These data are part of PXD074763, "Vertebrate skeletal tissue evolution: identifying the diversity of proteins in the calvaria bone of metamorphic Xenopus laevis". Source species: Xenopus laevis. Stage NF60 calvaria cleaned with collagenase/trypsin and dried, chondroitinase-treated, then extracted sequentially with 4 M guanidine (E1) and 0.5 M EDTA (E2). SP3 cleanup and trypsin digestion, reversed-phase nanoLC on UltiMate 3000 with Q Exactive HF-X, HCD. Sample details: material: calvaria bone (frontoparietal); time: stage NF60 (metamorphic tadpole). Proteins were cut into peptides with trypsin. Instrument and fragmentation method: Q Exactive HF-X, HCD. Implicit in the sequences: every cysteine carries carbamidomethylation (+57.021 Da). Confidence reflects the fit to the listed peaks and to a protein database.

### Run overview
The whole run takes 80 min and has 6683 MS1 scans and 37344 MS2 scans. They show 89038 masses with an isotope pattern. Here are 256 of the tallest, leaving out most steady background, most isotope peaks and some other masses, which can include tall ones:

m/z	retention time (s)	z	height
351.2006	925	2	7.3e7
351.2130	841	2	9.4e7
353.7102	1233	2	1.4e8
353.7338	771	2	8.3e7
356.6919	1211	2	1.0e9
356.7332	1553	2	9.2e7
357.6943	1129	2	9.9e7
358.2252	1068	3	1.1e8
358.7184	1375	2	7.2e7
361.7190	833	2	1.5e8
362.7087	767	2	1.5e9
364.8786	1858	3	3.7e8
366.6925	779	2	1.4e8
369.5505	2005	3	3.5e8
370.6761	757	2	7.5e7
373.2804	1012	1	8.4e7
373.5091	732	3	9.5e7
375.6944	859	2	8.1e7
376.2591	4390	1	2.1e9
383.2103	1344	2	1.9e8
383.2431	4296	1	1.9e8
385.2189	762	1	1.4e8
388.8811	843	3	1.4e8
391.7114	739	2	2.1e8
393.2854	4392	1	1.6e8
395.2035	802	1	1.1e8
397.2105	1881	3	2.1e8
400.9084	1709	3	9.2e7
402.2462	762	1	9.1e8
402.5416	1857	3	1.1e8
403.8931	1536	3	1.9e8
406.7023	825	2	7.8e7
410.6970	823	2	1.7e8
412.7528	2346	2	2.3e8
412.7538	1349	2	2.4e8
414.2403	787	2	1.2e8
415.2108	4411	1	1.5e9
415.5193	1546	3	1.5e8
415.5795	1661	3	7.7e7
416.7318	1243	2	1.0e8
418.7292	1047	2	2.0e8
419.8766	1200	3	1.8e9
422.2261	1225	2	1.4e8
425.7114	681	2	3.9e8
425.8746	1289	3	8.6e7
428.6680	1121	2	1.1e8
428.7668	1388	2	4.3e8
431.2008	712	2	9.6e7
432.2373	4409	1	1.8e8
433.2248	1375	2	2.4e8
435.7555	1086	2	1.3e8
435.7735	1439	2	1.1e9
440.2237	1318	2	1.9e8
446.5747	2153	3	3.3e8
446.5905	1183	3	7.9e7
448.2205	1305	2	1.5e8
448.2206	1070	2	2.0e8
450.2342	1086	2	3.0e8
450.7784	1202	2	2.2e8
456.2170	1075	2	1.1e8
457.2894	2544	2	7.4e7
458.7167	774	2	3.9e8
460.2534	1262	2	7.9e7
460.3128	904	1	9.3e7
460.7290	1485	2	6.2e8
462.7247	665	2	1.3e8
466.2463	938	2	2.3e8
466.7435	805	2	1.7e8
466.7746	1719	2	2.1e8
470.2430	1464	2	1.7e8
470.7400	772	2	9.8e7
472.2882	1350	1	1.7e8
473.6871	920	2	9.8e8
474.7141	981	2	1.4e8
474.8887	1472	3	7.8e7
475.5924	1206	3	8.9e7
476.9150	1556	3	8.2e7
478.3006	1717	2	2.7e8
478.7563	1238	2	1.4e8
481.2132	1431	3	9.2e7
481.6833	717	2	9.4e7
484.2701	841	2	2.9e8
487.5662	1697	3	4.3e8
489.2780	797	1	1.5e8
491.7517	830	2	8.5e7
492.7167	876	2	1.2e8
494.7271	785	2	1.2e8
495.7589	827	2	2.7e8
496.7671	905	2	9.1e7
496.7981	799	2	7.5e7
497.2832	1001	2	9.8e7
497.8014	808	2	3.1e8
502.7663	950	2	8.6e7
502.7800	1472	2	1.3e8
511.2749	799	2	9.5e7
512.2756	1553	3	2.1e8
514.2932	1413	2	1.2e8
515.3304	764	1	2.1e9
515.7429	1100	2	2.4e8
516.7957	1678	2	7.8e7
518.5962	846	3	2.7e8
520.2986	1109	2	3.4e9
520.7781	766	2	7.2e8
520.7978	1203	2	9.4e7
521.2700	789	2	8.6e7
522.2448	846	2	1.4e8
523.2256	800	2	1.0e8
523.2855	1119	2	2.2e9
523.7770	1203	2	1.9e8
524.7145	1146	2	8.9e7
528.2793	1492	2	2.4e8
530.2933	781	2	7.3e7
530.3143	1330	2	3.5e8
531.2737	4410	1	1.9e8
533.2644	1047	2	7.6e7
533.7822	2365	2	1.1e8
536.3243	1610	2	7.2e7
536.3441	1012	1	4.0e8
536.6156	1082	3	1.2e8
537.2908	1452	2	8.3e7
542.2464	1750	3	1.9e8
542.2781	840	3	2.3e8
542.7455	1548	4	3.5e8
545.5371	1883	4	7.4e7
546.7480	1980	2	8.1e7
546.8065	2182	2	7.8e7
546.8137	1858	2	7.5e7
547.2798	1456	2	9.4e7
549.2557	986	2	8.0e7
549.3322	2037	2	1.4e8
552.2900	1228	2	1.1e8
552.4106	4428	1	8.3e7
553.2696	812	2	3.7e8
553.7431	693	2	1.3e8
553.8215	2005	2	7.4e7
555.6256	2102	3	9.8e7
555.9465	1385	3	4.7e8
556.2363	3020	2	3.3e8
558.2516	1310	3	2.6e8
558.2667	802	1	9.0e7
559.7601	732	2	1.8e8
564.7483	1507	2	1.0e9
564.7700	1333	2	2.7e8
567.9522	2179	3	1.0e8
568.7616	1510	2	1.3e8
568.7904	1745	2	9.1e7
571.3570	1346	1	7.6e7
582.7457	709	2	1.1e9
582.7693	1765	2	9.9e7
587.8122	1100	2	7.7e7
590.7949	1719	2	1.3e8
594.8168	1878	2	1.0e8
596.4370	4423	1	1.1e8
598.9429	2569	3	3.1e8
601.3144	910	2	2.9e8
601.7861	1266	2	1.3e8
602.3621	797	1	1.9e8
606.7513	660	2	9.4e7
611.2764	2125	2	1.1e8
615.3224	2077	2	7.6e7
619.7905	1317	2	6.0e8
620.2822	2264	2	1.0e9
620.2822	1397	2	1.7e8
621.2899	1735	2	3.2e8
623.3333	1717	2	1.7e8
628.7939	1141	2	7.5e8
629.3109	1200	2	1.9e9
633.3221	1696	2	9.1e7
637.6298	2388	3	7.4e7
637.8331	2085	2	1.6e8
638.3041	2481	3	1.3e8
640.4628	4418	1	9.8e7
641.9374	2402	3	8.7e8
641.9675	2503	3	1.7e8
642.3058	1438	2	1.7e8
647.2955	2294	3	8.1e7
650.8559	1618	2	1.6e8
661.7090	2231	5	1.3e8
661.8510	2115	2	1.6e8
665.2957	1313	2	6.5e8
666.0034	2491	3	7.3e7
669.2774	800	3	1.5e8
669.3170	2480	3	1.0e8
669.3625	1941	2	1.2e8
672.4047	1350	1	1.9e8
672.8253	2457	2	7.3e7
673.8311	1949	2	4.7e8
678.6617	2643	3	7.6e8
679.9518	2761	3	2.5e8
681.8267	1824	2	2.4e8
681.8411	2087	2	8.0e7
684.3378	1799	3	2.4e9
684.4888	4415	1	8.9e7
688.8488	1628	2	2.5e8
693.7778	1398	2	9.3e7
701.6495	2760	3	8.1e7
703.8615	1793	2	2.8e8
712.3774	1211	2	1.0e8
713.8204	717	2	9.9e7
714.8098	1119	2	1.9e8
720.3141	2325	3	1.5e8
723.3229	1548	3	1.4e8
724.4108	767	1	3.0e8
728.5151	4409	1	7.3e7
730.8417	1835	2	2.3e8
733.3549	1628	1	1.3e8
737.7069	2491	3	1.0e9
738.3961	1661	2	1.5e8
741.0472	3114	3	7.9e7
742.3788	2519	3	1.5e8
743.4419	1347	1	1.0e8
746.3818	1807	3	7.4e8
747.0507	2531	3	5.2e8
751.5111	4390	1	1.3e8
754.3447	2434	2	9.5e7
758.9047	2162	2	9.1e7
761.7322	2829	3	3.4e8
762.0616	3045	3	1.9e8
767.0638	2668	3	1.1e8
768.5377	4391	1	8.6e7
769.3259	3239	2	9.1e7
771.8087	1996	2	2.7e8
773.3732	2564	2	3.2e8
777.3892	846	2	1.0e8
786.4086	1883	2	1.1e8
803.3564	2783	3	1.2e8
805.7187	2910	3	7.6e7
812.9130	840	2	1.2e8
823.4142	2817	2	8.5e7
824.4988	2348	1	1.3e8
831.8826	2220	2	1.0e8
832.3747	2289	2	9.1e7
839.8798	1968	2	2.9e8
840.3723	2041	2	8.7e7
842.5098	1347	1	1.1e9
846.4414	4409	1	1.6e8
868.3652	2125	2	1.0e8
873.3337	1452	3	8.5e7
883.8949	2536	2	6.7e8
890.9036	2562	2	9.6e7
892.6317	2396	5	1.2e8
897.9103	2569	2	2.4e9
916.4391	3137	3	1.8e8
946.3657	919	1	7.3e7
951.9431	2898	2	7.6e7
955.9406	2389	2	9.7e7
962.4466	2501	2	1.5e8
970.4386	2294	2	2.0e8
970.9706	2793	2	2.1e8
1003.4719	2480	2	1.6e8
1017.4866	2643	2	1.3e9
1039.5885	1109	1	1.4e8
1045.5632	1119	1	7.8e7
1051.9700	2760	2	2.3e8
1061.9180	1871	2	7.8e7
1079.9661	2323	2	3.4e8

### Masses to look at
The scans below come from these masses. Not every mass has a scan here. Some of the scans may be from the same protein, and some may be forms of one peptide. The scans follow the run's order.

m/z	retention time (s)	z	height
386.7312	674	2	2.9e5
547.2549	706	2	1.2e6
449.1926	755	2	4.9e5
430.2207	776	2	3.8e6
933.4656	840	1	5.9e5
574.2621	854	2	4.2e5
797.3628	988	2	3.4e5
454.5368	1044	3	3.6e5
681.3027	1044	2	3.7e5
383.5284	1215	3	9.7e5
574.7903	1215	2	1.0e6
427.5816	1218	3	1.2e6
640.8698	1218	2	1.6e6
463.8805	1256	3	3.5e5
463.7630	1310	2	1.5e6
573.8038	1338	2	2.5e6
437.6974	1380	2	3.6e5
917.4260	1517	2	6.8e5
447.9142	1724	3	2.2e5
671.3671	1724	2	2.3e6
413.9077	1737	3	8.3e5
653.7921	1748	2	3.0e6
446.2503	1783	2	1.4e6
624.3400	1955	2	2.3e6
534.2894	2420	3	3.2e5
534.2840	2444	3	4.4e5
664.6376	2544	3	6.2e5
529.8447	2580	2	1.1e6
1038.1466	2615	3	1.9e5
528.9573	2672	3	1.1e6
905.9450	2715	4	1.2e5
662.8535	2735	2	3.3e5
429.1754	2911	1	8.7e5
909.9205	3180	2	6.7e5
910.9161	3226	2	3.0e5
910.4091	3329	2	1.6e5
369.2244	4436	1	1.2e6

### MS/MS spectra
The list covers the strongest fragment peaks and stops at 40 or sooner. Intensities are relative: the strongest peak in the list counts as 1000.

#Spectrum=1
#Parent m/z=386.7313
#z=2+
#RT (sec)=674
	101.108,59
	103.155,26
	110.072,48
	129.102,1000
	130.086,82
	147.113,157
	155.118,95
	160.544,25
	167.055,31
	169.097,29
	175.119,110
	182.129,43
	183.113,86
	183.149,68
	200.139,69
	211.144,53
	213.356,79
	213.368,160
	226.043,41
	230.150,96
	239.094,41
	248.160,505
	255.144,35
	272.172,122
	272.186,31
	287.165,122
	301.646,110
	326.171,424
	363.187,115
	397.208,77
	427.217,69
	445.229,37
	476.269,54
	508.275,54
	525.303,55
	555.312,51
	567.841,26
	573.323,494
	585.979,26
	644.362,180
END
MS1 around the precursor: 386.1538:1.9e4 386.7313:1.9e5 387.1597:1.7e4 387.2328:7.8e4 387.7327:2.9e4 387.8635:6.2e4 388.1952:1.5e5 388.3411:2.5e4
Sequence: KAPLDTK
Confidence: high
Close rivals: none
Protein: MGC64292 protein (MGC64292, Q7ZWR8)
Fragment annotation: 147.113 (y1); 248.160 (y2); 363.187 (y3); 476.269 (y4); 573.323 (y5); 287.165 (y5²⁺); 644.362 (y6); 200.139 (b2); 525.303 (b5); 129.102 (y1-H2O); 130.086 (y1-NH3); 230.150 (y2-H2O); 555.312 (y5-H2O); 182.129 (b2-H2O); 183.113 (b2-NH3); 508.275 (b5-NH3); 101.108 (a1); 169.097 (int AP); 183.149 (int PL-CO); 211.144 (int PL); 326.171 (int PLD); 397.208 (int APLD); 427.217 (int PLDT)

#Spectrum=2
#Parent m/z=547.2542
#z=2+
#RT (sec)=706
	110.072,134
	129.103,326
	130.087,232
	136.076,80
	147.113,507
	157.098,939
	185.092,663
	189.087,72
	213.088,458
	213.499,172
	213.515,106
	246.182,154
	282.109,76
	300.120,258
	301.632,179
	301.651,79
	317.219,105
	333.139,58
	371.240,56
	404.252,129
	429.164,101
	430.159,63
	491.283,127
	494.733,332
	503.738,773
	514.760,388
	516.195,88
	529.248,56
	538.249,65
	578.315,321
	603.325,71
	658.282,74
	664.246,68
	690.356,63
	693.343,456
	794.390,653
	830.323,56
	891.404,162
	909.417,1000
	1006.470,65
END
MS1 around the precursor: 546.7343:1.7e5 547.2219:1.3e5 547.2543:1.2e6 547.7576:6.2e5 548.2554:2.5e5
Sequence: SPDTDSSSAVK
Confidence: high
Close rivals: none
Protein: MGC64292 protein (MGC64292, Q7ZWR8)
Fragment annotation: 147.113 (y1); 246.182 (y2); 317.219 (y3); 404.252 (y4); 491.283 (y5); 578.315 (y6); 693.343 (y7); 794.390 (y8); 909.417 (y9); 1006.470 (y10); 503.738 (y10²⁺); 185.092 (b2); 300.120 (b3); 516.195 (b5); 129.103 (y1-H2O); 130.087 (y1-NH3); 891.404 (y9-H2O); 494.733 (y10-H2O²⁺); 282.109 (b3-H2O); 830.323 (b9-H2O); 157.098 (a2); 538.249 (p-H2O²⁺); 213.088 (int PD); 333.139 (int SSSA); 429.164 (int PDTD)

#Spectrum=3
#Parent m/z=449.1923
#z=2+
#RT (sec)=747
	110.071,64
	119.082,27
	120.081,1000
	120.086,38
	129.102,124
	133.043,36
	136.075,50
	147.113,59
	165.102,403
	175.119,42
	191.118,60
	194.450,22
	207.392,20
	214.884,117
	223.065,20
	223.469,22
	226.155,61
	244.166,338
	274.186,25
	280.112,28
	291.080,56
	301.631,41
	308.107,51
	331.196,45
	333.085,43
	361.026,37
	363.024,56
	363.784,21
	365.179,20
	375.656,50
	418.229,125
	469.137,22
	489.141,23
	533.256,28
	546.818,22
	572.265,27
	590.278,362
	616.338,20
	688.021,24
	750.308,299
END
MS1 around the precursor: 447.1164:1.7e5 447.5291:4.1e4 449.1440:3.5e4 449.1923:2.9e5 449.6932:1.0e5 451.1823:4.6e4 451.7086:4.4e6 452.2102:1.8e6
Sequence: FCGDSSPK
Confidence: high
Close rivals: none
Protein: MGC64292 protein (MGC64292, Q7ZWR8)
Fragment annotation: 147.113 (y1); 244.166 (y2); 331.196 (y3); 418.229 (y4); 533.256 (y5); 590.278 (y6); 750.308 (y7); 375.656 (y7²⁺); 308.107 (b2); 129.102 (y1-H2O); 226.155 (y2-H2O); 572.265 (y6-H2O); 280.112 (a2); 333.085 (int CGD); 120.081 (imm F); 133.043 (imm C(cam))

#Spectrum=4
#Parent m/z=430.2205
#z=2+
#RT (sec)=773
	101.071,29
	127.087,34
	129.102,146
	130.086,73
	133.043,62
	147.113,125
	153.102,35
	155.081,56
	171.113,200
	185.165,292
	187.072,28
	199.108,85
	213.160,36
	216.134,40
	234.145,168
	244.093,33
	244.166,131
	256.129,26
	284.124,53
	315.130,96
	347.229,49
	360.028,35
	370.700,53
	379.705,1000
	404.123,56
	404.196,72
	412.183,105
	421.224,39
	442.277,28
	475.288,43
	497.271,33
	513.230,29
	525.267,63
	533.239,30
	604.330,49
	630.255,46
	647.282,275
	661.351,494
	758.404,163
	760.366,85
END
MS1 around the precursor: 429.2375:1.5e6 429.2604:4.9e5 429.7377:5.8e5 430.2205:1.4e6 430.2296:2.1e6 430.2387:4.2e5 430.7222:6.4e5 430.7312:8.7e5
Sequence: VINECPK
Confidence: high
Close rivals: none
Protein: MGC64292 protein (MGC64292, Q7ZWR8)
Fragment annotation: 147.113 (y1); 244.166 (y2); 404.196 (y3); 533.239 (y4); 647.282 (y5); 760.366 (y6); 213.160 (b2); 129.102 (y1-H2O); 130.086 (y1-NH3); 630.255 (y5-NH3); 185.165 (a2); 404.123 (int NEC); 133.043 (imm C(cam))
Apparently also in the isolation window: TPGEQISK/2 at m/z 430.23, with 199.108 (b2); 234.145 (y2); 256.129 (b3); 347.229 (y3); 475.288 (y4); 513.230 (b5); 604.330 (y5); 661.351 (y6); 758.404 (y7)

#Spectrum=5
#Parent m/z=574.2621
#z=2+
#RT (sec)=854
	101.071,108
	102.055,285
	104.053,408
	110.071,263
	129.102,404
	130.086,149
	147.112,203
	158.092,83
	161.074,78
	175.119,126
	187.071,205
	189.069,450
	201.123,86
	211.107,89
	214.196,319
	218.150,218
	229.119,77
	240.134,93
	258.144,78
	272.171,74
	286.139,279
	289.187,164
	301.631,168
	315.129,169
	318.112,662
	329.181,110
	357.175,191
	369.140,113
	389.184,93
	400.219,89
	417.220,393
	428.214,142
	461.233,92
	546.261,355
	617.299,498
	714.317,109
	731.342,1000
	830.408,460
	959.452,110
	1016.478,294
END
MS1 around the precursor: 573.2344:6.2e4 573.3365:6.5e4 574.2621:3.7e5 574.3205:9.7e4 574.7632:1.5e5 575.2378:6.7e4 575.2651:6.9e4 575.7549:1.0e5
Sequence: MGEVNAEGQGR
Confidence: high
Close rivals: none
Protein: MGC64292 protein (MGC64292, Q7ZWR8)
Fragment annotation: 175.119 (y1); 417.220 (y4); 546.261 (y5); 617.299 (y6); 731.342 (y7); 830.408 (y8); 959.452 (y9); 1016.478 (y10); 189.069 (b2); 318.112 (b3); 158.092 (y1-NH3); 714.317 (y7-NH3); 161.074 (a2); 187.071 (int GE); 201.123 (int EV-CO); 211.107 (int EV-H2O); 229.119 (int EV); 286.139 (int GEV); 315.129 (int NAE); 101.071 (imm Q); 102.055 (imm E); 104.053 (imm M)

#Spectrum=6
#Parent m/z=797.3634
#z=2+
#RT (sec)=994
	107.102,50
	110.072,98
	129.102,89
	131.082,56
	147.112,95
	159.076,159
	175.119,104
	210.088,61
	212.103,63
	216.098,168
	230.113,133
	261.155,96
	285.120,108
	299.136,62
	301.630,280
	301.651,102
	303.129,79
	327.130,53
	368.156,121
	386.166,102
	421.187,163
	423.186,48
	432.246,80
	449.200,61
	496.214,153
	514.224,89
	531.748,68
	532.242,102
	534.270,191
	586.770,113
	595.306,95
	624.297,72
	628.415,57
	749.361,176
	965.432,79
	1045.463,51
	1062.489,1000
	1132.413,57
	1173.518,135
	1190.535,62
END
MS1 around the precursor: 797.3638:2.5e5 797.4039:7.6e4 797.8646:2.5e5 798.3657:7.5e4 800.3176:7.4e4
Sequence: SAGSTQPSESQLCGGK
Confidence: high
Close rivals: none
Protein: MGC64292 protein (MGC64292, Q7ZWR8)
Fragment annotation: 147.112 (y1); 261.155 (y3); 421.187 (y4); 534.270 (y5); 749.361 (y7); 965.432 (y9); 1062.489 (y10); 531.748 (y10²⁺); 1190.535 (y11); 159.076 (b2); 216.098 (b3); 303.129 (b4); 532.242 (b6); 129.102 (y1-H2O); 1045.463 (y10-NH3); 586.770 (y11-H2O²⁺); 285.120 (b4-H2O); 386.166 (b5-H2O); 514.224 (b6-H2O); 131.082 (a2); 212.103 (int TQ-H2O); 230.113 (int TQ)

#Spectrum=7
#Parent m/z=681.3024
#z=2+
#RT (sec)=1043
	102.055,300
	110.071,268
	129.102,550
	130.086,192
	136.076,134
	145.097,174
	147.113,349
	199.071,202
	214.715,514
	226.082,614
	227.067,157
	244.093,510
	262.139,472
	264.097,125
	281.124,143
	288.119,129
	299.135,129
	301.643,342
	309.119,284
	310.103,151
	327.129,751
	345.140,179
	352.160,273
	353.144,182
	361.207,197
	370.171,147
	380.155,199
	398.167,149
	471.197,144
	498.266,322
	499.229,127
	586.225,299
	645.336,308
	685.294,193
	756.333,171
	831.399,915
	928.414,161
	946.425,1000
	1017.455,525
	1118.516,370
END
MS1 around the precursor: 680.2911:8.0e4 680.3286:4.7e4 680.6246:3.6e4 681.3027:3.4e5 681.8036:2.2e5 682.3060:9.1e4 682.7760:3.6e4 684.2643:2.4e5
Sequence: ENTADGEFHVDK
Confidence: high
Close rivals: none
Protein: a variant or close relative of MGC85345 protein (serpina3k.L, Q66KX6)
Fragment annotation: 147.113 (y1); 262.139 (y2); 361.207 (y3); 498.266 (y4); 645.336 (y5); 831.399 (y7); 946.425 (y8); 1017.455 (y9); 1118.516 (y10); 244.093 (b2); 345.140 (b3); 129.102 (y1-H2O); 130.086 (y1-NH3); 928.414 (y8-H2O); 226.082 (b2-H2O); 227.067 (b2-NH3); 327.129 (b3-H2O); 398.167 (b4-H2O); 102.055 (a1); 288.119 (int TAD); 352.160 (int HVD); 471.197 (int GEFH); 499.229 (int FHVD); 110.071 (imm H)

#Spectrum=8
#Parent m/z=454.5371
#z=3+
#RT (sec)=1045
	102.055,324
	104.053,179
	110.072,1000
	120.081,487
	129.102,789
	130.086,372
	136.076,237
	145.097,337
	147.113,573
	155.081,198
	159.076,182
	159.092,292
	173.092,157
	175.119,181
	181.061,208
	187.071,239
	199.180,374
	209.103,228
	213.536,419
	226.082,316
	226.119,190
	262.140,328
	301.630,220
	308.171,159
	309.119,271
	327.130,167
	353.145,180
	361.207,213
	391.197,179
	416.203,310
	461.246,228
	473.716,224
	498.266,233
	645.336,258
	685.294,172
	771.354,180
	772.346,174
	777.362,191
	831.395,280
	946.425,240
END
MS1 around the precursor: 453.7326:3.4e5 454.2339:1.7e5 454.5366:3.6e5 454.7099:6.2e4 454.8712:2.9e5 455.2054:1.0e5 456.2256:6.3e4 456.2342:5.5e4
Same neutral mass as scan 7, at another charge and at about the same time. The peaks in common include that scan's y1, y2, y3, y4, y5, y7 and y8.
Sequence: ENTADGEFHVDK
Confidence: high
Close rivals: none
Protein: a variant or close relative of MGC85345 protein (serpina3k.L, Q66KX6)
Fragment annotation: 147.113 (y1); 262.140 (y2); 361.207 (y3); 498.266 (y4); 645.336 (y5); 831.395 (y7); 416.203 (y7²⁺); 946.425 (y8); 473.716 (y8²⁺); 129.102 (y1-H2O); 130.086 (y1-NH3); 226.082 (b2-H2O); 327.130 (b3-H2O); 102.055 (a1); 145.097 (int TA-CO); 155.081 (int TA-H2O); 159.076 (int AD-CO); 173.092 (int TA); 187.071 (int AD); 110.072 (imm H); 120.081 (imm F)

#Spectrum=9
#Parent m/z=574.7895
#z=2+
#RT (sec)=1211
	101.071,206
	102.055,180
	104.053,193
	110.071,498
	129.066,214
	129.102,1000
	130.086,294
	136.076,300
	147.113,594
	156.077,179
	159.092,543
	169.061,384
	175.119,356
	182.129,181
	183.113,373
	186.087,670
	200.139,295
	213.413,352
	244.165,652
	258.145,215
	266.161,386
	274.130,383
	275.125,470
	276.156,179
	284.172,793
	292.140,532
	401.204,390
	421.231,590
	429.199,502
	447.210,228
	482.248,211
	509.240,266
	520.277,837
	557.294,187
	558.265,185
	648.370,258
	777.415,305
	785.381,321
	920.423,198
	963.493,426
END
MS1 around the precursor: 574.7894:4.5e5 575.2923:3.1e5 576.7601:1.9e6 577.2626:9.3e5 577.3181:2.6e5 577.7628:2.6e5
Sequence: GQWEKPFEK
Confidence: high
Close rivals: none
Protein: MGC85345 protein (serpina3k.L, Q66KX6)
Fragment annotation: 147.113 (y1); 276.156 (y2); 520.277 (y4); 648.370 (y5); 777.415 (y6); 963.493 (y7); 482.248 (y7²⁺); 186.087 (b2); 129.102 (y1-H2O); 130.086 (y1-NH3); 258.145 (y2-H2O); 169.061 (b2-NH3); 101.071 (imm Q); 102.055 (imm E); 159.092 (imm W)

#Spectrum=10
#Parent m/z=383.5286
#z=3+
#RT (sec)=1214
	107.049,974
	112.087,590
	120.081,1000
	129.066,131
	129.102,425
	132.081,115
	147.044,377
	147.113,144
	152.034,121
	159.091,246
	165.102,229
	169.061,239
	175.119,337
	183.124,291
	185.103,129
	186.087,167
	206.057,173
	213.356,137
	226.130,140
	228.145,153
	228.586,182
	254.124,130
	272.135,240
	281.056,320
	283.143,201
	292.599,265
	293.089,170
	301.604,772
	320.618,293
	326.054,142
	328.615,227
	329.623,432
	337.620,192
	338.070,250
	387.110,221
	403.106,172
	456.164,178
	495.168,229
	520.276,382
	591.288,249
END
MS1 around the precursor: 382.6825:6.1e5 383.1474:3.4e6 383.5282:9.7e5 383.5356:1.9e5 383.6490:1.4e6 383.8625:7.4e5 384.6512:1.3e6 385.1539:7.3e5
The same neutral mass as scan 9, in a different charge state and at about the same time. Shared peaks include scan 9's b2, y1 and y4.
Sequence: GQWEKPFEK
Confidence: fairly high
Close rivals: none
Protein: MGC85345 protein (serpina3k.L, Q66KX6)
Fragment annotation: 147.113 (y1); 520.276 (y4); 186.087 (b2); 129.102 (y1-H2O); 169.061 (b2-NH3); 120.081 (imm F); 159.091 (imm W)

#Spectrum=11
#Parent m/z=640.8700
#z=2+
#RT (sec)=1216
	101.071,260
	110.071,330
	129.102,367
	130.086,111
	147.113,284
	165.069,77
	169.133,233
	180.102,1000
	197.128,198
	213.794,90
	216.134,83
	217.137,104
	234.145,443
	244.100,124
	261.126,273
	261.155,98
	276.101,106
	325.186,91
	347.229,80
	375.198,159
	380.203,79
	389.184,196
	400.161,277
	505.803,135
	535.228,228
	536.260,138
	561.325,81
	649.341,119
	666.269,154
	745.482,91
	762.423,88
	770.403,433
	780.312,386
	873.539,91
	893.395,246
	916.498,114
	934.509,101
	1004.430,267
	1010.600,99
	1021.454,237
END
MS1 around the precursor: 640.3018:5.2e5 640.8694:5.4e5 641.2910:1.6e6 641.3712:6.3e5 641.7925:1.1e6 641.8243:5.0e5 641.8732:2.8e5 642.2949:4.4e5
Sequence: AAQHQILTAISK
Confidence: high
Close rivals: none
Protein: MGC64292 protein (MGC64292, Q7ZWR8)
Fragment annotation: 147.113 (y1); 234.145 (y2); 347.229 (y3); 745.482 (y7); 873.539 (y8); 1010.600 (y9); 505.803 (y9²⁺); 536.260 (b5); 649.341 (b6); 762.423 (b7); 934.509 (b9); 129.102 (y1-H2O); 130.086 (y1-NH3); 216.134 (y2-H2O); 916.498 (b9-H2O); 101.071 (imm Q); 110.071 (imm H)
Apparently also in the isolation window: LM[+15.9949]QLNMCNNK/2 at m/z 641.29, with 261.126 (b2); 261.155 (y2); 375.198 (y3); 389.184 (b3); 535.228 (y4); 666.269 (y5); 780.312 (y6); 893.395 (y7); 1021.454 (y8)

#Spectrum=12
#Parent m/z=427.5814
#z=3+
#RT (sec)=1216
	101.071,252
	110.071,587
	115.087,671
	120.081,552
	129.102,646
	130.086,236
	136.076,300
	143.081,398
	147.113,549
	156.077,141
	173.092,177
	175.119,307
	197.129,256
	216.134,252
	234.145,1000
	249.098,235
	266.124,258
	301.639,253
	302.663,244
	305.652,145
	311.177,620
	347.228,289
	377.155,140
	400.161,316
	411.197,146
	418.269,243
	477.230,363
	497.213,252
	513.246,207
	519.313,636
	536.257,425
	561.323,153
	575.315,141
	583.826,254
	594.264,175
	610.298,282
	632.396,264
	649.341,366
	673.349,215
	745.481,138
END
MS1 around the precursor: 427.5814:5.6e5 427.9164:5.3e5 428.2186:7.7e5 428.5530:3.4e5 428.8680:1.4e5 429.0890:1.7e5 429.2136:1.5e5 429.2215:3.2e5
Same neutral mass as scan 11, in a different charge state and at about the same time. Recurring here: that scan's b5, b6, y1, y2, y3 and y7.
Sequence: AAQHQILTAISK
Confidence: high
Close rivals: none
Protein: MGC64292 protein (MGC64292, Q7ZWR8)
Fragment annotation: 147.113 (y1); 234.145 (y2); 347.228 (y3); 418.269 (y4); 519.313 (y5); 632.396 (y6); 745.481 (y7); 143.081 (b2); 536.257 (b5); 649.341 (b6); 129.102 (y1-H2O); 130.086 (y1-NH3); 216.134 (y2-H2O); 561.323 (y10-NH3²⁺); 115.087 (a2); 173.092 (int TA); 266.124 (int QH); 101.071 (imm Q); 110.071 (imm H)
Apparently also in the isolation window: FDHIPPVNSEK/3 at m/z 428.22, with 400.161 (b3); 477.230 (y4); 513.246 (b4); 610.298 (b5); 673.349 (y6)

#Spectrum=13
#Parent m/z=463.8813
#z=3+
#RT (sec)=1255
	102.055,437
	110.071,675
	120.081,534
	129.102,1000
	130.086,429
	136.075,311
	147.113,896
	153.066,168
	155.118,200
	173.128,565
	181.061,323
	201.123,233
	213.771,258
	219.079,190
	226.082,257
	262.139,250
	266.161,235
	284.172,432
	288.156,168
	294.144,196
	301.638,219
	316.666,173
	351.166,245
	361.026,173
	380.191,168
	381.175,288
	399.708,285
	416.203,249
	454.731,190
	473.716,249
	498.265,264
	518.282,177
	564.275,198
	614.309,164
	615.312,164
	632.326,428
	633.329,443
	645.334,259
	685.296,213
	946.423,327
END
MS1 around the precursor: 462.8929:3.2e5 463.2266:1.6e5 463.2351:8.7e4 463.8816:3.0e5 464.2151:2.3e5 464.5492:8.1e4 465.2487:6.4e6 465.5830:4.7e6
Sequence: ENTVDGEFHVDK
Confidence: high
Close rivals: none
Protein: MGC85345 protein (serpina3k.L, Q66KX6)
Fragment annotation: 147.113 (y1); 262.139 (y2); 498.265 (y4); 645.334 (y5); 416.203 (y7²⁺); 946.423 (y8); 473.716 (y8²⁺); 129.102 (y1-H2O); 130.086 (y1-NH3); 226.082 (b2-H2O); 102.055 (a1); 110.071 (imm H); 120.081 (imm F)

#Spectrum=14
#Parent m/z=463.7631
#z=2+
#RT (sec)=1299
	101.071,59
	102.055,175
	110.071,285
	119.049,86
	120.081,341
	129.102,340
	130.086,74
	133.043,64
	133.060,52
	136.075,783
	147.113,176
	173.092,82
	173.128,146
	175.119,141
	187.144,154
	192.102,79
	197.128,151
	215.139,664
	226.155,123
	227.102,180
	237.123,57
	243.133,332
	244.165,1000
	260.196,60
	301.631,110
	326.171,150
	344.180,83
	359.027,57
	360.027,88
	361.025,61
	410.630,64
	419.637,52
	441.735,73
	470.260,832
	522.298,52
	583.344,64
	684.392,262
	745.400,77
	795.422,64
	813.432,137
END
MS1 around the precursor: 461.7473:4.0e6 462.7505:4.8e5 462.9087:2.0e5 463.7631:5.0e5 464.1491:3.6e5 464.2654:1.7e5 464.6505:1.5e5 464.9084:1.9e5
Sequence: LETIPEPK
Confidence: high
Close rivals: none
Protein: MGC64292 protein (MGC64292, Q7ZWR8)
Fragment annotation: 147.113 (y1); 244.165 (y2); 470.260 (y4); 583.344 (y5); 684.392 (y6); 813.432 (y7); 243.133 (b2); 344.180 (b3); 129.102 (y1-H2O); 130.086 (y1-NH3); 226.155 (y2-H2O); 795.422 (y7-H2O); 326.171 (b3-H2O); 215.139 (a2); 227.102 (int PE); 102.055 (imm E)

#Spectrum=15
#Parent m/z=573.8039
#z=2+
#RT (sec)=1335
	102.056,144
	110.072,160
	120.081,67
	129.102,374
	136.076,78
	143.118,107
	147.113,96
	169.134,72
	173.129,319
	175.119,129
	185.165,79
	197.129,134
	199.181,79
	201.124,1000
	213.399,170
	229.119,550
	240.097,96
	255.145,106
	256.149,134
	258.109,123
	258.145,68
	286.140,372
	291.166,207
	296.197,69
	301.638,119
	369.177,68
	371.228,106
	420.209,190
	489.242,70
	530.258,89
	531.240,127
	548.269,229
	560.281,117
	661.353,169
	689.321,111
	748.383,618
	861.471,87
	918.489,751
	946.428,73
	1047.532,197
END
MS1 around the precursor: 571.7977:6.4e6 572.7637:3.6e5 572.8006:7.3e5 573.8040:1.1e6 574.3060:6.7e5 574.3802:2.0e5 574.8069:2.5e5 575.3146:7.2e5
Sequence: VEGLSIQESGK
Confidence: high
Close rivals: none
Protein: MGC64292 protein (MGC64292, Q7ZWR8)
Fragment annotation: 147.113 (y1); 291.166 (y3); 420.209 (y4); 548.269 (y5); 661.353 (y6); 748.383 (y7); 861.471 (y8); 918.489 (y9); 1047.532 (y10); 229.119 (b2); 286.140 (b3); 129.102 (y1-H2O); 530.258 (y5-H2O); 531.240 (y5-NH3); 201.124 (a2); 258.145 (a3); 240.097 (int QE-H2O); 258.109 (int QE); 371.228 (int GLSI); 102.056 (imm E)

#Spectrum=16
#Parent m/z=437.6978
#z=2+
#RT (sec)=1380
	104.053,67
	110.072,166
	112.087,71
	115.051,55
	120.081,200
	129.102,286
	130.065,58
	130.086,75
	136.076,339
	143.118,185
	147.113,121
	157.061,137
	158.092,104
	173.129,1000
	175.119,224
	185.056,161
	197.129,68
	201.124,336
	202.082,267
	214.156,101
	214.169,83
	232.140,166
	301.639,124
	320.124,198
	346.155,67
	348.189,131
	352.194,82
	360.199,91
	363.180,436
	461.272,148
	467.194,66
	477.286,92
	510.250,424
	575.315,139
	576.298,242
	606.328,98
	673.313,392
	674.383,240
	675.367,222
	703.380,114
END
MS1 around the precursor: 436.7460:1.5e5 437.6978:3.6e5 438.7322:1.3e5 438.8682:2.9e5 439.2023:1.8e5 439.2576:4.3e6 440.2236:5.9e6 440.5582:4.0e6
Sequence: SNYFMGR
Confidence: high
Close rivals: none
Protein: MGC85345 protein (serpina3k.L, Q66KX6)
Fragment annotation: 175.119 (y1); 232.140 (y2); 363.180 (y3); 510.250 (y4); 673.313 (y5); 202.082 (b2); 158.092 (y1-NH3); 346.155 (y3-NH3); 185.056 (b2-NH3); 104.053 (imm M); 112.087 (imm R-NH3); 120.081 (imm F); 136.076 (imm Y)

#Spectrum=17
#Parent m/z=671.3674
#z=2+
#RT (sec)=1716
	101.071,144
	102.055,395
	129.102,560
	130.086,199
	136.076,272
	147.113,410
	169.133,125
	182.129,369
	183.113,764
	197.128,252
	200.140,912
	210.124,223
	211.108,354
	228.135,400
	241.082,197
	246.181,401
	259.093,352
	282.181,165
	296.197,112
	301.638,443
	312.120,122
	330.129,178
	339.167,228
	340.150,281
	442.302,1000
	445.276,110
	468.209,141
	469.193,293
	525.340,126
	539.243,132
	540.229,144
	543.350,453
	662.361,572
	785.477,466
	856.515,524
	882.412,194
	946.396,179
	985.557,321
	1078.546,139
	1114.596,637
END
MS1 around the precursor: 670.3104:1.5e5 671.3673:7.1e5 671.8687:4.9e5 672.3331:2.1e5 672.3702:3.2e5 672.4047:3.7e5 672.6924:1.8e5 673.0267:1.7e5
Sequence: QVEEALETPVVK
Confidence: high
Close rivals: none
Protein: MGC85345 protein (serpina3k.L, Q66KX6)
Fragment annotation: 147.113 (y1); 246.181 (y2); 442.302 (y4); 543.350 (y5); 785.477 (y7); 856.515 (y8); 985.557 (y9); 1114.596 (y10); 228.135 (b2); 129.102 (y1-H2O); 130.086 (y1-NH3); 525.340 (y5-H2O); 210.124 (b2-H2O); 211.108 (b2-NH3); 339.167 (b3-H2O); 340.150 (b3-NH3); 468.209 (b4-H2O); 469.193 (b4-NH3); 539.243 (b5-H2O); 540.229 (b5-NH3); 1078.546 (b10-H2O); 101.071 (a1); 200.140 (a2); 662.361 (p-H2O²⁺); 169.133 (int PV-CO); 197.128 (int PV); 241.082 (int EE-H2O); 259.093 (int EE); 296.197 (int PVV); 312.120 (int EEA-H2O); 330.129 (int EEA); 102.055 (imm E)

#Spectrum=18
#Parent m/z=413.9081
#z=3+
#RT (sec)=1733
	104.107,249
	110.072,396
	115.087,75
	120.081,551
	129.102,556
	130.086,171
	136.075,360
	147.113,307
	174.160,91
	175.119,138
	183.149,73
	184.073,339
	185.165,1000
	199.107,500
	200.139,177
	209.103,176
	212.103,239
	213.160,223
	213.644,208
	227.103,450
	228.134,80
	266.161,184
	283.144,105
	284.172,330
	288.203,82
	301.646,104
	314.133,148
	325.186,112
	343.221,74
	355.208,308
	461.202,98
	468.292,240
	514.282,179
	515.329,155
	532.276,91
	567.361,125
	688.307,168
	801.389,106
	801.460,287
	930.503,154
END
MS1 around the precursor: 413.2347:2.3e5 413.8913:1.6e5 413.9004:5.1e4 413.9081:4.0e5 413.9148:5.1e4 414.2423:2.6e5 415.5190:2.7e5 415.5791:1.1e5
Sequence: IVPESFVIAHK
Confidence: high
Close rivals: none
Protein: MGC64292 protein (MGC64292, Q7ZWR8)
Fragment annotation: 147.113 (y1); 284.172 (y2); 355.208 (y3); 468.292 (y4); 567.361 (y5); 801.460 (y7); 930.503 (y8); 514.282 (y9²⁺); 213.160 (b2); 129.102 (y1-H2O); 130.086 (y1-NH3); 266.161 (y2-H2O); 185.165 (a2); 199.107 (int PE-CO); 209.103 (int AH); 227.103 (int PE); 314.133 (int PES); 461.202 (int PESF); 110.072 (imm H); 120.081 (imm F)

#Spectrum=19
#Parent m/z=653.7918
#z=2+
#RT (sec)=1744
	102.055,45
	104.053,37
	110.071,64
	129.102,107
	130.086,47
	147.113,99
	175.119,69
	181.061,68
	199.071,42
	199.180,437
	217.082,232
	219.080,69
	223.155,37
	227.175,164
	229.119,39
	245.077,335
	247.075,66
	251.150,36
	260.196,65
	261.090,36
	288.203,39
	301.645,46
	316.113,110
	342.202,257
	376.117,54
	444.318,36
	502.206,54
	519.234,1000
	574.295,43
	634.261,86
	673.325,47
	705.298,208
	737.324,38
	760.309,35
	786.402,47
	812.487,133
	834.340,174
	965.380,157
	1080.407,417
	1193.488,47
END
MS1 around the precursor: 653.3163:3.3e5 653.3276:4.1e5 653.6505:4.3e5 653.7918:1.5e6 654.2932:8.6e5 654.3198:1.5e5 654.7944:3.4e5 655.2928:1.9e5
Sequence: LLDMEADPSCR
Confidence: high
Close rivals: none
Protein: MGC64292 protein (MGC64292, Q7ZWR8)
Fragment annotation: 175.119 (y1); 519.234 (y4); 634.261 (y5); 705.298 (y6); 834.340 (y7); 965.380 (y8); 1080.407 (y9); 1193.488 (y10); 227.175 (b2); 342.202 (b3); 673.325 (b6); 502.206 (y4-NH3); 199.180 (a2); 219.080 (int DM-CO); 229.119 (int LD); 247.075 (int DM); 261.090 (int ME); 316.113 (int EAD); 376.117 (int DME); 102.055 (imm E); 104.053 (imm M)

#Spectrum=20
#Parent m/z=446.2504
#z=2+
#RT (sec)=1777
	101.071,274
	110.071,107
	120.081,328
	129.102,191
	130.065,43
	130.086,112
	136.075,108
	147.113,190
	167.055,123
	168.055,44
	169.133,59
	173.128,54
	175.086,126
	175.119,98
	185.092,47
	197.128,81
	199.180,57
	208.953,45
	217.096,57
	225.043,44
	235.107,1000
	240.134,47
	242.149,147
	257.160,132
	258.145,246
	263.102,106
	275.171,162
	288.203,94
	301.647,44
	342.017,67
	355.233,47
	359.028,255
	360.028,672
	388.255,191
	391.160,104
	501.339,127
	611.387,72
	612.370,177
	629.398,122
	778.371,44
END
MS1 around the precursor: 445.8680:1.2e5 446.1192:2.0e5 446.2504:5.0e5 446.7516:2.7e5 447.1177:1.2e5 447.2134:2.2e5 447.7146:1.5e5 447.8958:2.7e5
Sequence: DFQIIQK
Confidence: high
Close rivals: none
Protein: MGC85345 protein (serpina3k.L, Q66KX6)
Fragment annotation: 147.113 (y1); 275.171 (y2); 388.255 (y3); 501.339 (y4); 629.398 (y5); 263.102 (b2); 391.160 (b3); 129.102 (y1-H2O); 130.086 (y1-NH3); 257.160 (y2-H2O); 258.145 (y2-NH3); 612.370 (y5-NH3); 235.107 (a2); 242.149 (int QI); 355.233 (int QII); 101.071 (imm Q); 120.081 (imm F)

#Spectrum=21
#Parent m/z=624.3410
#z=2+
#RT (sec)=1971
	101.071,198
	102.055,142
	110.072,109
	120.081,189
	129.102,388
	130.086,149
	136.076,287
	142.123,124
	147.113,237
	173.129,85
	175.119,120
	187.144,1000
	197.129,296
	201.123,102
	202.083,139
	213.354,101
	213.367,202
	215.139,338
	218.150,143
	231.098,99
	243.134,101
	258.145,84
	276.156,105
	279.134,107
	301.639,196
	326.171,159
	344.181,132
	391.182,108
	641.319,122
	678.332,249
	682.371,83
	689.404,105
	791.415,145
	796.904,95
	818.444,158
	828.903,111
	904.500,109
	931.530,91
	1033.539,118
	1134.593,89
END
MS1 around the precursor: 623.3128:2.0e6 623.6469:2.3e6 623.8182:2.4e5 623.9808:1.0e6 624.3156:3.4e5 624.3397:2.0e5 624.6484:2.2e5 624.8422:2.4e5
Sequence: ITELLSTVDEK
Confidence: high
Close rivals: none
Protein: MGC85345 protein (serpina3k.L, Q66KX6)
Fragment annotation: 147.113 (y1); 276.156 (y2); 391.182 (y3); 678.332 (y6); 791.415 (y7); 904.500 (y8); 1033.539 (y9); 1134.593 (y10); 215.139 (b2); 344.181 (b3); 129.102 (y1-H2O); 130.086 (y1-NH3); 258.145 (y2-H2O); 197.129 (b2-H2O); 326.171 (b3-H2O); 187.144 (a2); 173.129 (int LS-CO); 201.123 (int LS); 231.098 (int TE); 243.134 (int EL); 102.055 (imm E)

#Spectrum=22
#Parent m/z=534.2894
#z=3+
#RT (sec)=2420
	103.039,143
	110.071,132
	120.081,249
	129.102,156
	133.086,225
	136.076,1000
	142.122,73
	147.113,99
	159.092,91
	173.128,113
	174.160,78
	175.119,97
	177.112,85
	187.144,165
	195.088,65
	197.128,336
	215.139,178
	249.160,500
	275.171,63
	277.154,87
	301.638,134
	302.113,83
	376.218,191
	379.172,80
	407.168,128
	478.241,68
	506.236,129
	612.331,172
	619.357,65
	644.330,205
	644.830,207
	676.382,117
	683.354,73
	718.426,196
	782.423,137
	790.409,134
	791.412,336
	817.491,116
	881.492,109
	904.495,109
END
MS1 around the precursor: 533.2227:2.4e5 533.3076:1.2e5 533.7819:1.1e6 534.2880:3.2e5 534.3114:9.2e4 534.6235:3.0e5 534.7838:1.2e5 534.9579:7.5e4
Sequence: ITVPDGHVVM[+15.9949]LTFR
Confidence: fairly high
Close rivals: none
Protein: MGC64292 protein (MGC64292, Q7ZWR8)
Fragment annotation: 175.119 (y1); 683.354 (y5); 782.423 (y6); 881.492 (y7); 644.330 (y11²⁺); 215.139 (b2); 619.357 (y5-CH4SO); 718.426 (y6-CH4SO); 817.491 (y7-CH4SO); 612.331 (y11-CH4SO²⁺); 197.128 (b2-H2O); 187.144 (a2); 407.168 (int PDGH); 506.236 (int PDGHV); 110.071 (imm H); 120.081 (imm F); 644.830 (y11²⁺ M+1)

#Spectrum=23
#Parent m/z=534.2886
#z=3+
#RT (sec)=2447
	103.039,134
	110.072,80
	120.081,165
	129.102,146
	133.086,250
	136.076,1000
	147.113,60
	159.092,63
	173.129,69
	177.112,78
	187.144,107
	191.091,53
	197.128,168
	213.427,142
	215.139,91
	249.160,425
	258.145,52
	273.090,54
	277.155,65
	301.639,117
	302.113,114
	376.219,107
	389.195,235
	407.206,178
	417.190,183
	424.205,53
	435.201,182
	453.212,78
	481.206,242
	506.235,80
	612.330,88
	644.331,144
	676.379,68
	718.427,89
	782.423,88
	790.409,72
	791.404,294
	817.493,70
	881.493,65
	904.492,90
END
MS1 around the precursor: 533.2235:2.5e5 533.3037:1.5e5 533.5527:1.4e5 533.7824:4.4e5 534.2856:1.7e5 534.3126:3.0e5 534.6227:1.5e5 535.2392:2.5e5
Same precursor as scan 22 and at about the same time. Recurring here: scan 22's b2, y6, y7 and y11²⁺.
Sequence: ITVPDGHVVM[+15.9949]LTFR
Confidence: fairly high
Close rivals: none
Protein: MGC64292 protein (MGC64292, Q7ZWR8)
Fragment annotation: 782.423 (y6); 881.493 (y7); 644.331 (y11²⁺); 215.139 (b2); 718.427 (y6-CH4SO); 817.493 (y7-CH4SO); 612.330 (y11-CH4SO²⁺); 197.128 (b2-H2O); 187.144 (a2); 110.072 (imm H); 120.081 (imm F)

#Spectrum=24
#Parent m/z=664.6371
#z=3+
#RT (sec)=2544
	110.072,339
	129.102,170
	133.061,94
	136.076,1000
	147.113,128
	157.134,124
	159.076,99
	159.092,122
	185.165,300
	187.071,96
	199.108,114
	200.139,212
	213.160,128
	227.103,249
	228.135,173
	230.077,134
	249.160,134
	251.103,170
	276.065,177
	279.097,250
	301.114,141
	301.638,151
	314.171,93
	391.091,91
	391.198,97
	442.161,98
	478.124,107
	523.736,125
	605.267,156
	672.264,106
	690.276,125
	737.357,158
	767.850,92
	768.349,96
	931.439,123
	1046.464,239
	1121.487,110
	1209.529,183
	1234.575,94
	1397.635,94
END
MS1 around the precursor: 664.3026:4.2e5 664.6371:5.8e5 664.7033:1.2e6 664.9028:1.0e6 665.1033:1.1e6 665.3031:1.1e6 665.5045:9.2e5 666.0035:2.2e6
Sequence: YDYLNIYN[+0.9840]GHFETGQR with an M+1 precursor
Confidence: low
Close rivals: none
Protein: MGC64292 protein (MGC64292, Q7ZWR8), if the peptide is right
Fragment annotation: 737.357 (y6); 931.439 (y8); 1046.464 (y9); 523.736 (y9²⁺); 1209.529 (y10); 605.267 (y10²⁺); 279.097 (b2); 442.161 (b3); 251.103 (a2); 159.076 (int TG); 200.139 (int LN-CO); 228.135 (int LN); 391.198 (int YLN); 110.072 (imm H); 136.076 (imm Y)

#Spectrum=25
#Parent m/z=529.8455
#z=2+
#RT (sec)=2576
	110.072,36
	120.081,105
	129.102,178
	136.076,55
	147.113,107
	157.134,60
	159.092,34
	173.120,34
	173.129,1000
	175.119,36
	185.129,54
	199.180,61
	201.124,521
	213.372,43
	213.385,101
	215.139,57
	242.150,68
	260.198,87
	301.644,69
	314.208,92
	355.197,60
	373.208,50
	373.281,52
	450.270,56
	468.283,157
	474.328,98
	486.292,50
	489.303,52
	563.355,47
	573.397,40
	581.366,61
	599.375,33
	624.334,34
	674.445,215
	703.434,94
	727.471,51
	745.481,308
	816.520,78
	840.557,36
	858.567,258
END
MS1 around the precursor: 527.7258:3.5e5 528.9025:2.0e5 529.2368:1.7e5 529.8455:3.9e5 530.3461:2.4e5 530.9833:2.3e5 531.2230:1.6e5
Sequence: SLLATVTIIK
Confidence: high
Close rivals: none
Protein: MGC64292 protein (MGC64292, Q7ZWR8)
Fragment annotation: 147.113 (y1); 260.198 (y2); 373.281 (y3); 474.328 (y4); 573.397 (y5); 674.445 (y6); 745.481 (y7); 858.567 (y8); 201.124 (b2); 314.208 (b3); 486.292 (b5); 129.102 (y1-H2O); 727.471 (y7-H2O); 840.557 (y8-H2O); 468.283 (b5-H2O); 173.129 (a2); 157.134 (int LA-CO); 185.129 (int LA); 215.139 (int TI); 373.208 (int ATVT)

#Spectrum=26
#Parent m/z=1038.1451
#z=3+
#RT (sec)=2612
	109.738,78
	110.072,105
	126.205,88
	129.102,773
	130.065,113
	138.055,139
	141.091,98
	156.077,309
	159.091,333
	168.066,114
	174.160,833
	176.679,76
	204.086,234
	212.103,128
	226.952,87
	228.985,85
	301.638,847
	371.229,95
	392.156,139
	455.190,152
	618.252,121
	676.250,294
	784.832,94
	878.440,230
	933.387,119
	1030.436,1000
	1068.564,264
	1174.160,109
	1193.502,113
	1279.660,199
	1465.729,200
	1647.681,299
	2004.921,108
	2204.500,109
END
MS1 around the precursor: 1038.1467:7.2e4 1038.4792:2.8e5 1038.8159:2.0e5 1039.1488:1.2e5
Sequence: LEKPQGSINTPNWPENNYPSGISCSWH
Confidence: fairly high
Close rivals: none
Protein: MGC64292 protein (MGC64292, Q7ZWR8)
Fragment annotation: 156.077 (y1); 676.250 (y5); 933.387 (y8); 1030.436 (y9); 1193.502 (y10); 1647.681 (y14); 371.229 (b3); 1068.564 (b10); 1279.660 (b12); 1465.729 (b13); 212.103 (int PN); 392.156 (int NNY); 455.190 (int PENN); 618.252 (int PENNY); 110.072 (imm H); 159.091 (imm W)

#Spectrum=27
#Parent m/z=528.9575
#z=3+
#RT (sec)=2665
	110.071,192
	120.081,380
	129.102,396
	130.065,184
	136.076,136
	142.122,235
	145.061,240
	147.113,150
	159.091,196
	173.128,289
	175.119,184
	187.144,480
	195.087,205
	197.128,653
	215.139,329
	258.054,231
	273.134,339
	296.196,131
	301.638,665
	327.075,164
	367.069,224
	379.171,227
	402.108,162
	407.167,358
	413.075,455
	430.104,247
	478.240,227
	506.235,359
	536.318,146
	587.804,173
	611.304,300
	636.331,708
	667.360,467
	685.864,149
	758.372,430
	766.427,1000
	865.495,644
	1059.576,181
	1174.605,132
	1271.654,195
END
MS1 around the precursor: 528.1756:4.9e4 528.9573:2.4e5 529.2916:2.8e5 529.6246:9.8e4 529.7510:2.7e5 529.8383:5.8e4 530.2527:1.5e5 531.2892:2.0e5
Against scan 23, the neutral mass is about 15.99 Da lighter. The peaks in common include scan 23's b2. Shifted by that mass, divided by the ion's charge: that scan's y6 to 766.427, y7 to 865.495, y11²⁺ to 636.331.
Sequence: ITVPDGHVVMLTFR
Confidence: high
Close rivals: none
Protein: MGC64292 protein (MGC64292, Q7ZWR8)
Fragment annotation: 175.119 (y1); 536.318 (y4); 667.360 (y5); 766.427 (y6); 865.495 (y7); 1059.576 (y9); 1174.605 (y10); 587.804 (y10²⁺); 1271.654 (y11); 636.331 (y11²⁺); 685.864 (y12²⁺); 215.139 (b2); 197.128 (b2-H2O); 296.196 (b3-H2O); 187.144 (a2); 195.087 (int GH); 407.167 (int PDGH); 506.235 (int PDGHV); 110.071 (imm H); 120.081 (imm F)

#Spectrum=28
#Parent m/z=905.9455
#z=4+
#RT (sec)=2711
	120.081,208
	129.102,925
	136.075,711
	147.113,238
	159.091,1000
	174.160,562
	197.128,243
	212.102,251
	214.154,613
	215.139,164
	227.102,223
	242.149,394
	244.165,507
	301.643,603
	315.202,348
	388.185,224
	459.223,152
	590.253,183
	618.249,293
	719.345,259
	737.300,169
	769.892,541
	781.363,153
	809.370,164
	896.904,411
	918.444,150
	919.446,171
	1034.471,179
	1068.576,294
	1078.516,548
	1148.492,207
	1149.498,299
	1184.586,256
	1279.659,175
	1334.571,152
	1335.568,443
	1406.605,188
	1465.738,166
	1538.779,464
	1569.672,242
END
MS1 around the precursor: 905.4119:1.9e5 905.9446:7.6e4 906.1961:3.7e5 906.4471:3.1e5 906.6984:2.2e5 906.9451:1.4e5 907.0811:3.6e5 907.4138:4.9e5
Against scan 26, this peptide measures about 508.34 Da heavier. The peaks in common include scan 26's b10, b12 and b13. Shifted by that mass: scan 26's y5 to 1184.586 (y10 here), y9 to 1538.779 (y14 here).
Sequence: LEKPQGSINTPNWPENNYPSGISCSWHIVAPK
Confidence: fairly high
Close rivals: none
Protein: MGC64292 protein (MGC64292, Q7ZWR8)
Fragment annotation: 147.113 (y1); 244.165 (y2); 315.202 (y3); 1184.586 (y10); 1538.779 (y14); 769.892 (y14²⁺); 1078.516 (y19²⁺); 719.345 (y19³⁺); 781.363 (y20³⁺); 1068.576 (b10); 1279.659 (b12); 1465.738 (b13); 129.102 (y1-H2O); 215.139 (a2); 212.102 (int PN); 227.102 (int PE); 618.249 (int PENNY); 136.075 (imm Y); 159.091 (imm W)

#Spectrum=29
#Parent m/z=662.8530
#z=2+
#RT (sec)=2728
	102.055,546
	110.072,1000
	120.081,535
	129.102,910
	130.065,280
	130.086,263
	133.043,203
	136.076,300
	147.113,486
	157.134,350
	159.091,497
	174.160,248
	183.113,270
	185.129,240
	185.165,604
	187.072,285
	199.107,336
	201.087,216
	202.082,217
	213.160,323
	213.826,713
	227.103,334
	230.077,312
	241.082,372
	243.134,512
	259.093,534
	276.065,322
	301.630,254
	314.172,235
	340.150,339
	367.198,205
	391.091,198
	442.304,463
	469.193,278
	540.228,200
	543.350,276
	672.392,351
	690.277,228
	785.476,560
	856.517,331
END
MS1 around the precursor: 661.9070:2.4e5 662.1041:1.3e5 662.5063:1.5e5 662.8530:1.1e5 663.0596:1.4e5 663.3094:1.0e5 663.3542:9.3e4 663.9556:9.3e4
Relative to scan 17, the neutral mass is about 17.03 Da lighter. The peaks in common include scan 17's y1, y4, y5, y7 and y8.
Sequence: [-17.0265]-QVEEALETPVVK
Confidence: high
Close rivals: none
Protein: MGC85345 protein (serpina3k.L, Q66KX6)
Fragment annotation: 147.113 (y1); 442.304 (y4); 543.350 (y5); 672.392 (y6); 785.476 (y7); 856.517 (y8); 340.150 (b3); 469.193 (b4); 540.228 (b5); 129.102 (y1-H2O); 130.086 (y1-NH3); 183.113 (a2); 314.172 (int EAL); 102.055 (imm E)

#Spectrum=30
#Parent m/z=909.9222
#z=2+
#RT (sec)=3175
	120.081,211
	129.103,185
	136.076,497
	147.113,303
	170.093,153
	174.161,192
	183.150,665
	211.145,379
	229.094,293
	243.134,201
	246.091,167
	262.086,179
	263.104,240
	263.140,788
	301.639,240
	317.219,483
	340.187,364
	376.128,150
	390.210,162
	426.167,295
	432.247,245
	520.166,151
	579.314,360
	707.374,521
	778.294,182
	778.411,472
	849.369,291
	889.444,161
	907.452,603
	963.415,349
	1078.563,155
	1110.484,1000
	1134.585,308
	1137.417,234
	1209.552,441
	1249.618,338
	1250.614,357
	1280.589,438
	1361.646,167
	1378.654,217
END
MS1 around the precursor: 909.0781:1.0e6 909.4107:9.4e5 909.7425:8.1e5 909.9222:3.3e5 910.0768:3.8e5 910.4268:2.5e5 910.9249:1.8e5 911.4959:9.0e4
Sequence: FDYLAVFNGGETDNTR
Confidence: high
Close rivals: none
Protein: MGC64292 protein (MGC64292, Q7ZWR8)
Fragment annotation: 390.210 (y3); 849.369 (y8); 963.415 (y9); 1110.484 (y10); 1209.552 (y11); 1280.589 (y12); 263.104 (b2); 426.167 (b3); 229.094 (int NGG); 120.081 (imm F); 136.076 (imm Y)
Apparently also in the isolation window: NMNCIEM[+15.9949]GGNPLENGGIEAGAFDGLK/3 at m/z 908.74, with 147.113 (y1); 246.091 (b2); 317.219 (y3); 432.247 (y4); 520.166 (b4); 579.314 (y5); 707.374 (y7); 778.411 (y8); 907.452 (y9); 1134.585 (y12); 1137.417 (b10)

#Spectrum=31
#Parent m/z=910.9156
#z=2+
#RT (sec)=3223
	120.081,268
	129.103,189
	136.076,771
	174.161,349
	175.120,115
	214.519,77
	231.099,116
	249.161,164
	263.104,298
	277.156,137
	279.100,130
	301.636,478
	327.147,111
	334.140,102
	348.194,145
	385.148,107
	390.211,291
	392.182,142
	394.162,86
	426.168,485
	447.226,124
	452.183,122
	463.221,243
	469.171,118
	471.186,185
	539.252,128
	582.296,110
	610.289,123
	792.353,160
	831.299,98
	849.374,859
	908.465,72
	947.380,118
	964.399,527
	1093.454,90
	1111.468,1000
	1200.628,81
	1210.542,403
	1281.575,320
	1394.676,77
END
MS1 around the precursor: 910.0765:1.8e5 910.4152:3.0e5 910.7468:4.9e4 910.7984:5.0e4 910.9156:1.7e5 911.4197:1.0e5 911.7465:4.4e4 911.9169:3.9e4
Sequence: FDYLAVFN[+0.9840]GGETDNTR with an M+1 precursor
Confidence: fairly high
Close rivals: none
Protein: MGC64292 protein (MGC64292, Q7ZWR8)
Fragment annotation: 175.120 (y1); 390.211 (y3); 792.353 (y7); 849.374 (y8); 964.399 (y9); 1111.468 (y10); 1210.542 (y11); 1281.575 (y12); 263.104 (b2); 426.168 (b3); 539.252 (b4); 610.289 (b5); 947.380 (y9-NH3); 1093.454 (y10-H2O); 582.296 (a5); 231.099 (int ET); 249.161 (int YL-CO); 277.156 (int YL); 279.100 (int DY); 348.194 (int YLA); 392.182 (int DYL); 463.221 (int DYLA); 120.081 (imm F); 136.076 (imm Y)

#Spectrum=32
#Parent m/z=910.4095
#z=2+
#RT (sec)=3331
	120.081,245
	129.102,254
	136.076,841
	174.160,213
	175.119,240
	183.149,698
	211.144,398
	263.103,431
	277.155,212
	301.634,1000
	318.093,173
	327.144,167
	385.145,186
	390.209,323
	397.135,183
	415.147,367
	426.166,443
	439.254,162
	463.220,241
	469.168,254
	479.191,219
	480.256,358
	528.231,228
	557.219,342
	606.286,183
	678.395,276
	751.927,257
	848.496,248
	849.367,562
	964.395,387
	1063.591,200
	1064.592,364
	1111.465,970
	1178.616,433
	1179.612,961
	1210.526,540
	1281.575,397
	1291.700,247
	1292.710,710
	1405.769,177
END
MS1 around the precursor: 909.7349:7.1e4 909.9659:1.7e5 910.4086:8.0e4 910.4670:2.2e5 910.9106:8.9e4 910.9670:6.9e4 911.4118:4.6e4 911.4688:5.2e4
Against scan 30, the neutral mass is about 0.97 Da heavier. Shared peaks include that scan's b2, b3, y3 and y8. Moved by the same mass: scan 30's y9 to 964.395, y10 to 1111.465, y11 to 1210.526, y12 to 1281.575.
Sequence: FDYLAVFN[+0.9840]GGETDNTR
Confidence: high
Close rivals: none
Protein: MGC64292 protein (MGC64292, Q7ZWR8)
Fragment annotation: 175.119 (y1); 390.209 (y3); 606.286 (y5); 849.367 (y8); 964.395 (y9); 1111.465 (y10); 1210.526 (y11); 1281.575 (y12); 263.103 (b2); 426.166 (b3); 463.220 (int DYLA); 120.081 (imm F); 136.076 (imm Y)

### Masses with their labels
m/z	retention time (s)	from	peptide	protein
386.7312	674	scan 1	KAPLDTK	MGC64292 protein (Q7ZWR8)
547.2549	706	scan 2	SPDTDSSSAVK	MGC64292 protein (Q7ZWR8)
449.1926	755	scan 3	FCGDSSPK	MGC64292 protein (Q7ZWR8)
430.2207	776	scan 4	VINECPK	MGC64292 protein (Q7ZWR8)
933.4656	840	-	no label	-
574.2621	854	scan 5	MGEVNAEGQGR	MGC64292 protein (Q7ZWR8)
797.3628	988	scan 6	SAGSTQPSESQLCGGK	MGC64292 protein (Q7ZWR8)
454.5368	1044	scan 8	ENTADGEFHVDK	a variant or close relative of serpina3k.L
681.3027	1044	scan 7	ENTADGEFHVDK	a variant or close relative of serpina3k.L
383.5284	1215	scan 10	GQWEKPFEK	serpina3k.L
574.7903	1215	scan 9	GQWEKPFEK	serpina3k.L
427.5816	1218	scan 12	AAQHQILTAISK	MGC64292 protein (Q7ZWR8)
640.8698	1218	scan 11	AAQHQILTAISK	MGC64292 protein (Q7ZWR8)
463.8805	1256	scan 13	ENTVDGEFHVDK	serpina3k.L
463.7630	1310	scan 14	LETIPEPK	MGC64292 protein (Q7ZWR8)
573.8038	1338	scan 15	VEGLSIQESGK	MGC64292 protein (Q7ZWR8)
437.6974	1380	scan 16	SNYFMGR	serpina3k.L
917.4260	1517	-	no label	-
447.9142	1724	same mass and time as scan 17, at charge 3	QVEEALETPVVK	serpina3k.L
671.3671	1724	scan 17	QVEEALETPVVK	serpina3k.L
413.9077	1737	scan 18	IVPESFVIAHK	MGC64292 protein (Q7ZWR8)
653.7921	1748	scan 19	LLDMEADPSCR	MGC64292 protein (Q7ZWR8)
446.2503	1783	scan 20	DFQIIQK	serpina3k.L
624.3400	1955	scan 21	ITELLSTVDEK	serpina3k.L
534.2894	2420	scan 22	ITVPDGHVVM[+15.9949]LTFR	MGC64292 protein (Q7ZWR8)
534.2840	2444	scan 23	ITVPDGHVVM[+15.9949]LTFR	MGC64292 protein (Q7ZWR8)
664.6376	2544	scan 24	YDYLNIYN[+0.9840]GHFETGQR with an M+1 precursor (uncertain)	MGC64292 protein (Q7ZWR8), if the peptide is right
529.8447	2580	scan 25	SLLATVTIIK	MGC64292 protein (Q7ZWR8)
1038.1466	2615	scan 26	LEKPQGSINTPNWPENNYPSGISCSWH	MGC64292 protein (Q7ZWR8)
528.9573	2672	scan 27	ITVPDGHVVMLTFR	MGC64292 protein (Q7ZWR8)
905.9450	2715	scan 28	LEKPQGSINTPNWPENNYPSGISCSWHIVAPK	MGC64292 protein (Q7ZWR8)
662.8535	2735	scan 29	[-17.0265]-QVEEALETPVVK	serpina3k.L
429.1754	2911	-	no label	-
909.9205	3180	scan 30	FDYLAVFNGGETDNTR	MGC64292 protein (Q7ZWR8)
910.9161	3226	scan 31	FDYLAVFN[+0.9840]GGETDNTR with an M+1 precursor	MGC64292 protein (Q7ZWR8)
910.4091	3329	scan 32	FDYLAVFN[+0.9840]GGETDNTR	MGC64292 protein (Q7ZWR8)
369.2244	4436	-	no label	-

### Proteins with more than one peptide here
- Scans 1, 2, 3, 4, 5, 6, 11, 12, 14, 15, 18, 19, 22, 23, 25, 26, 27, 28, 30, 31 and 32: 16 peptides of MGC64292 protein (MGC64292, Q7ZWR8). These scans cover residues 100-124, 180-227, 248-263, 268-275, 325-331, 340-347, 356-366, 403-412, 416-426, 432-438 and 451-484 of its 487 residues. Scan 24 may belong here too.
- Scans 7, 8, 9, 10, 13, 16, 17, 20, 21 and 29: 7 peptides of MGC85345 protein (serpina3k.L, Q66KX6) or of its close relatives.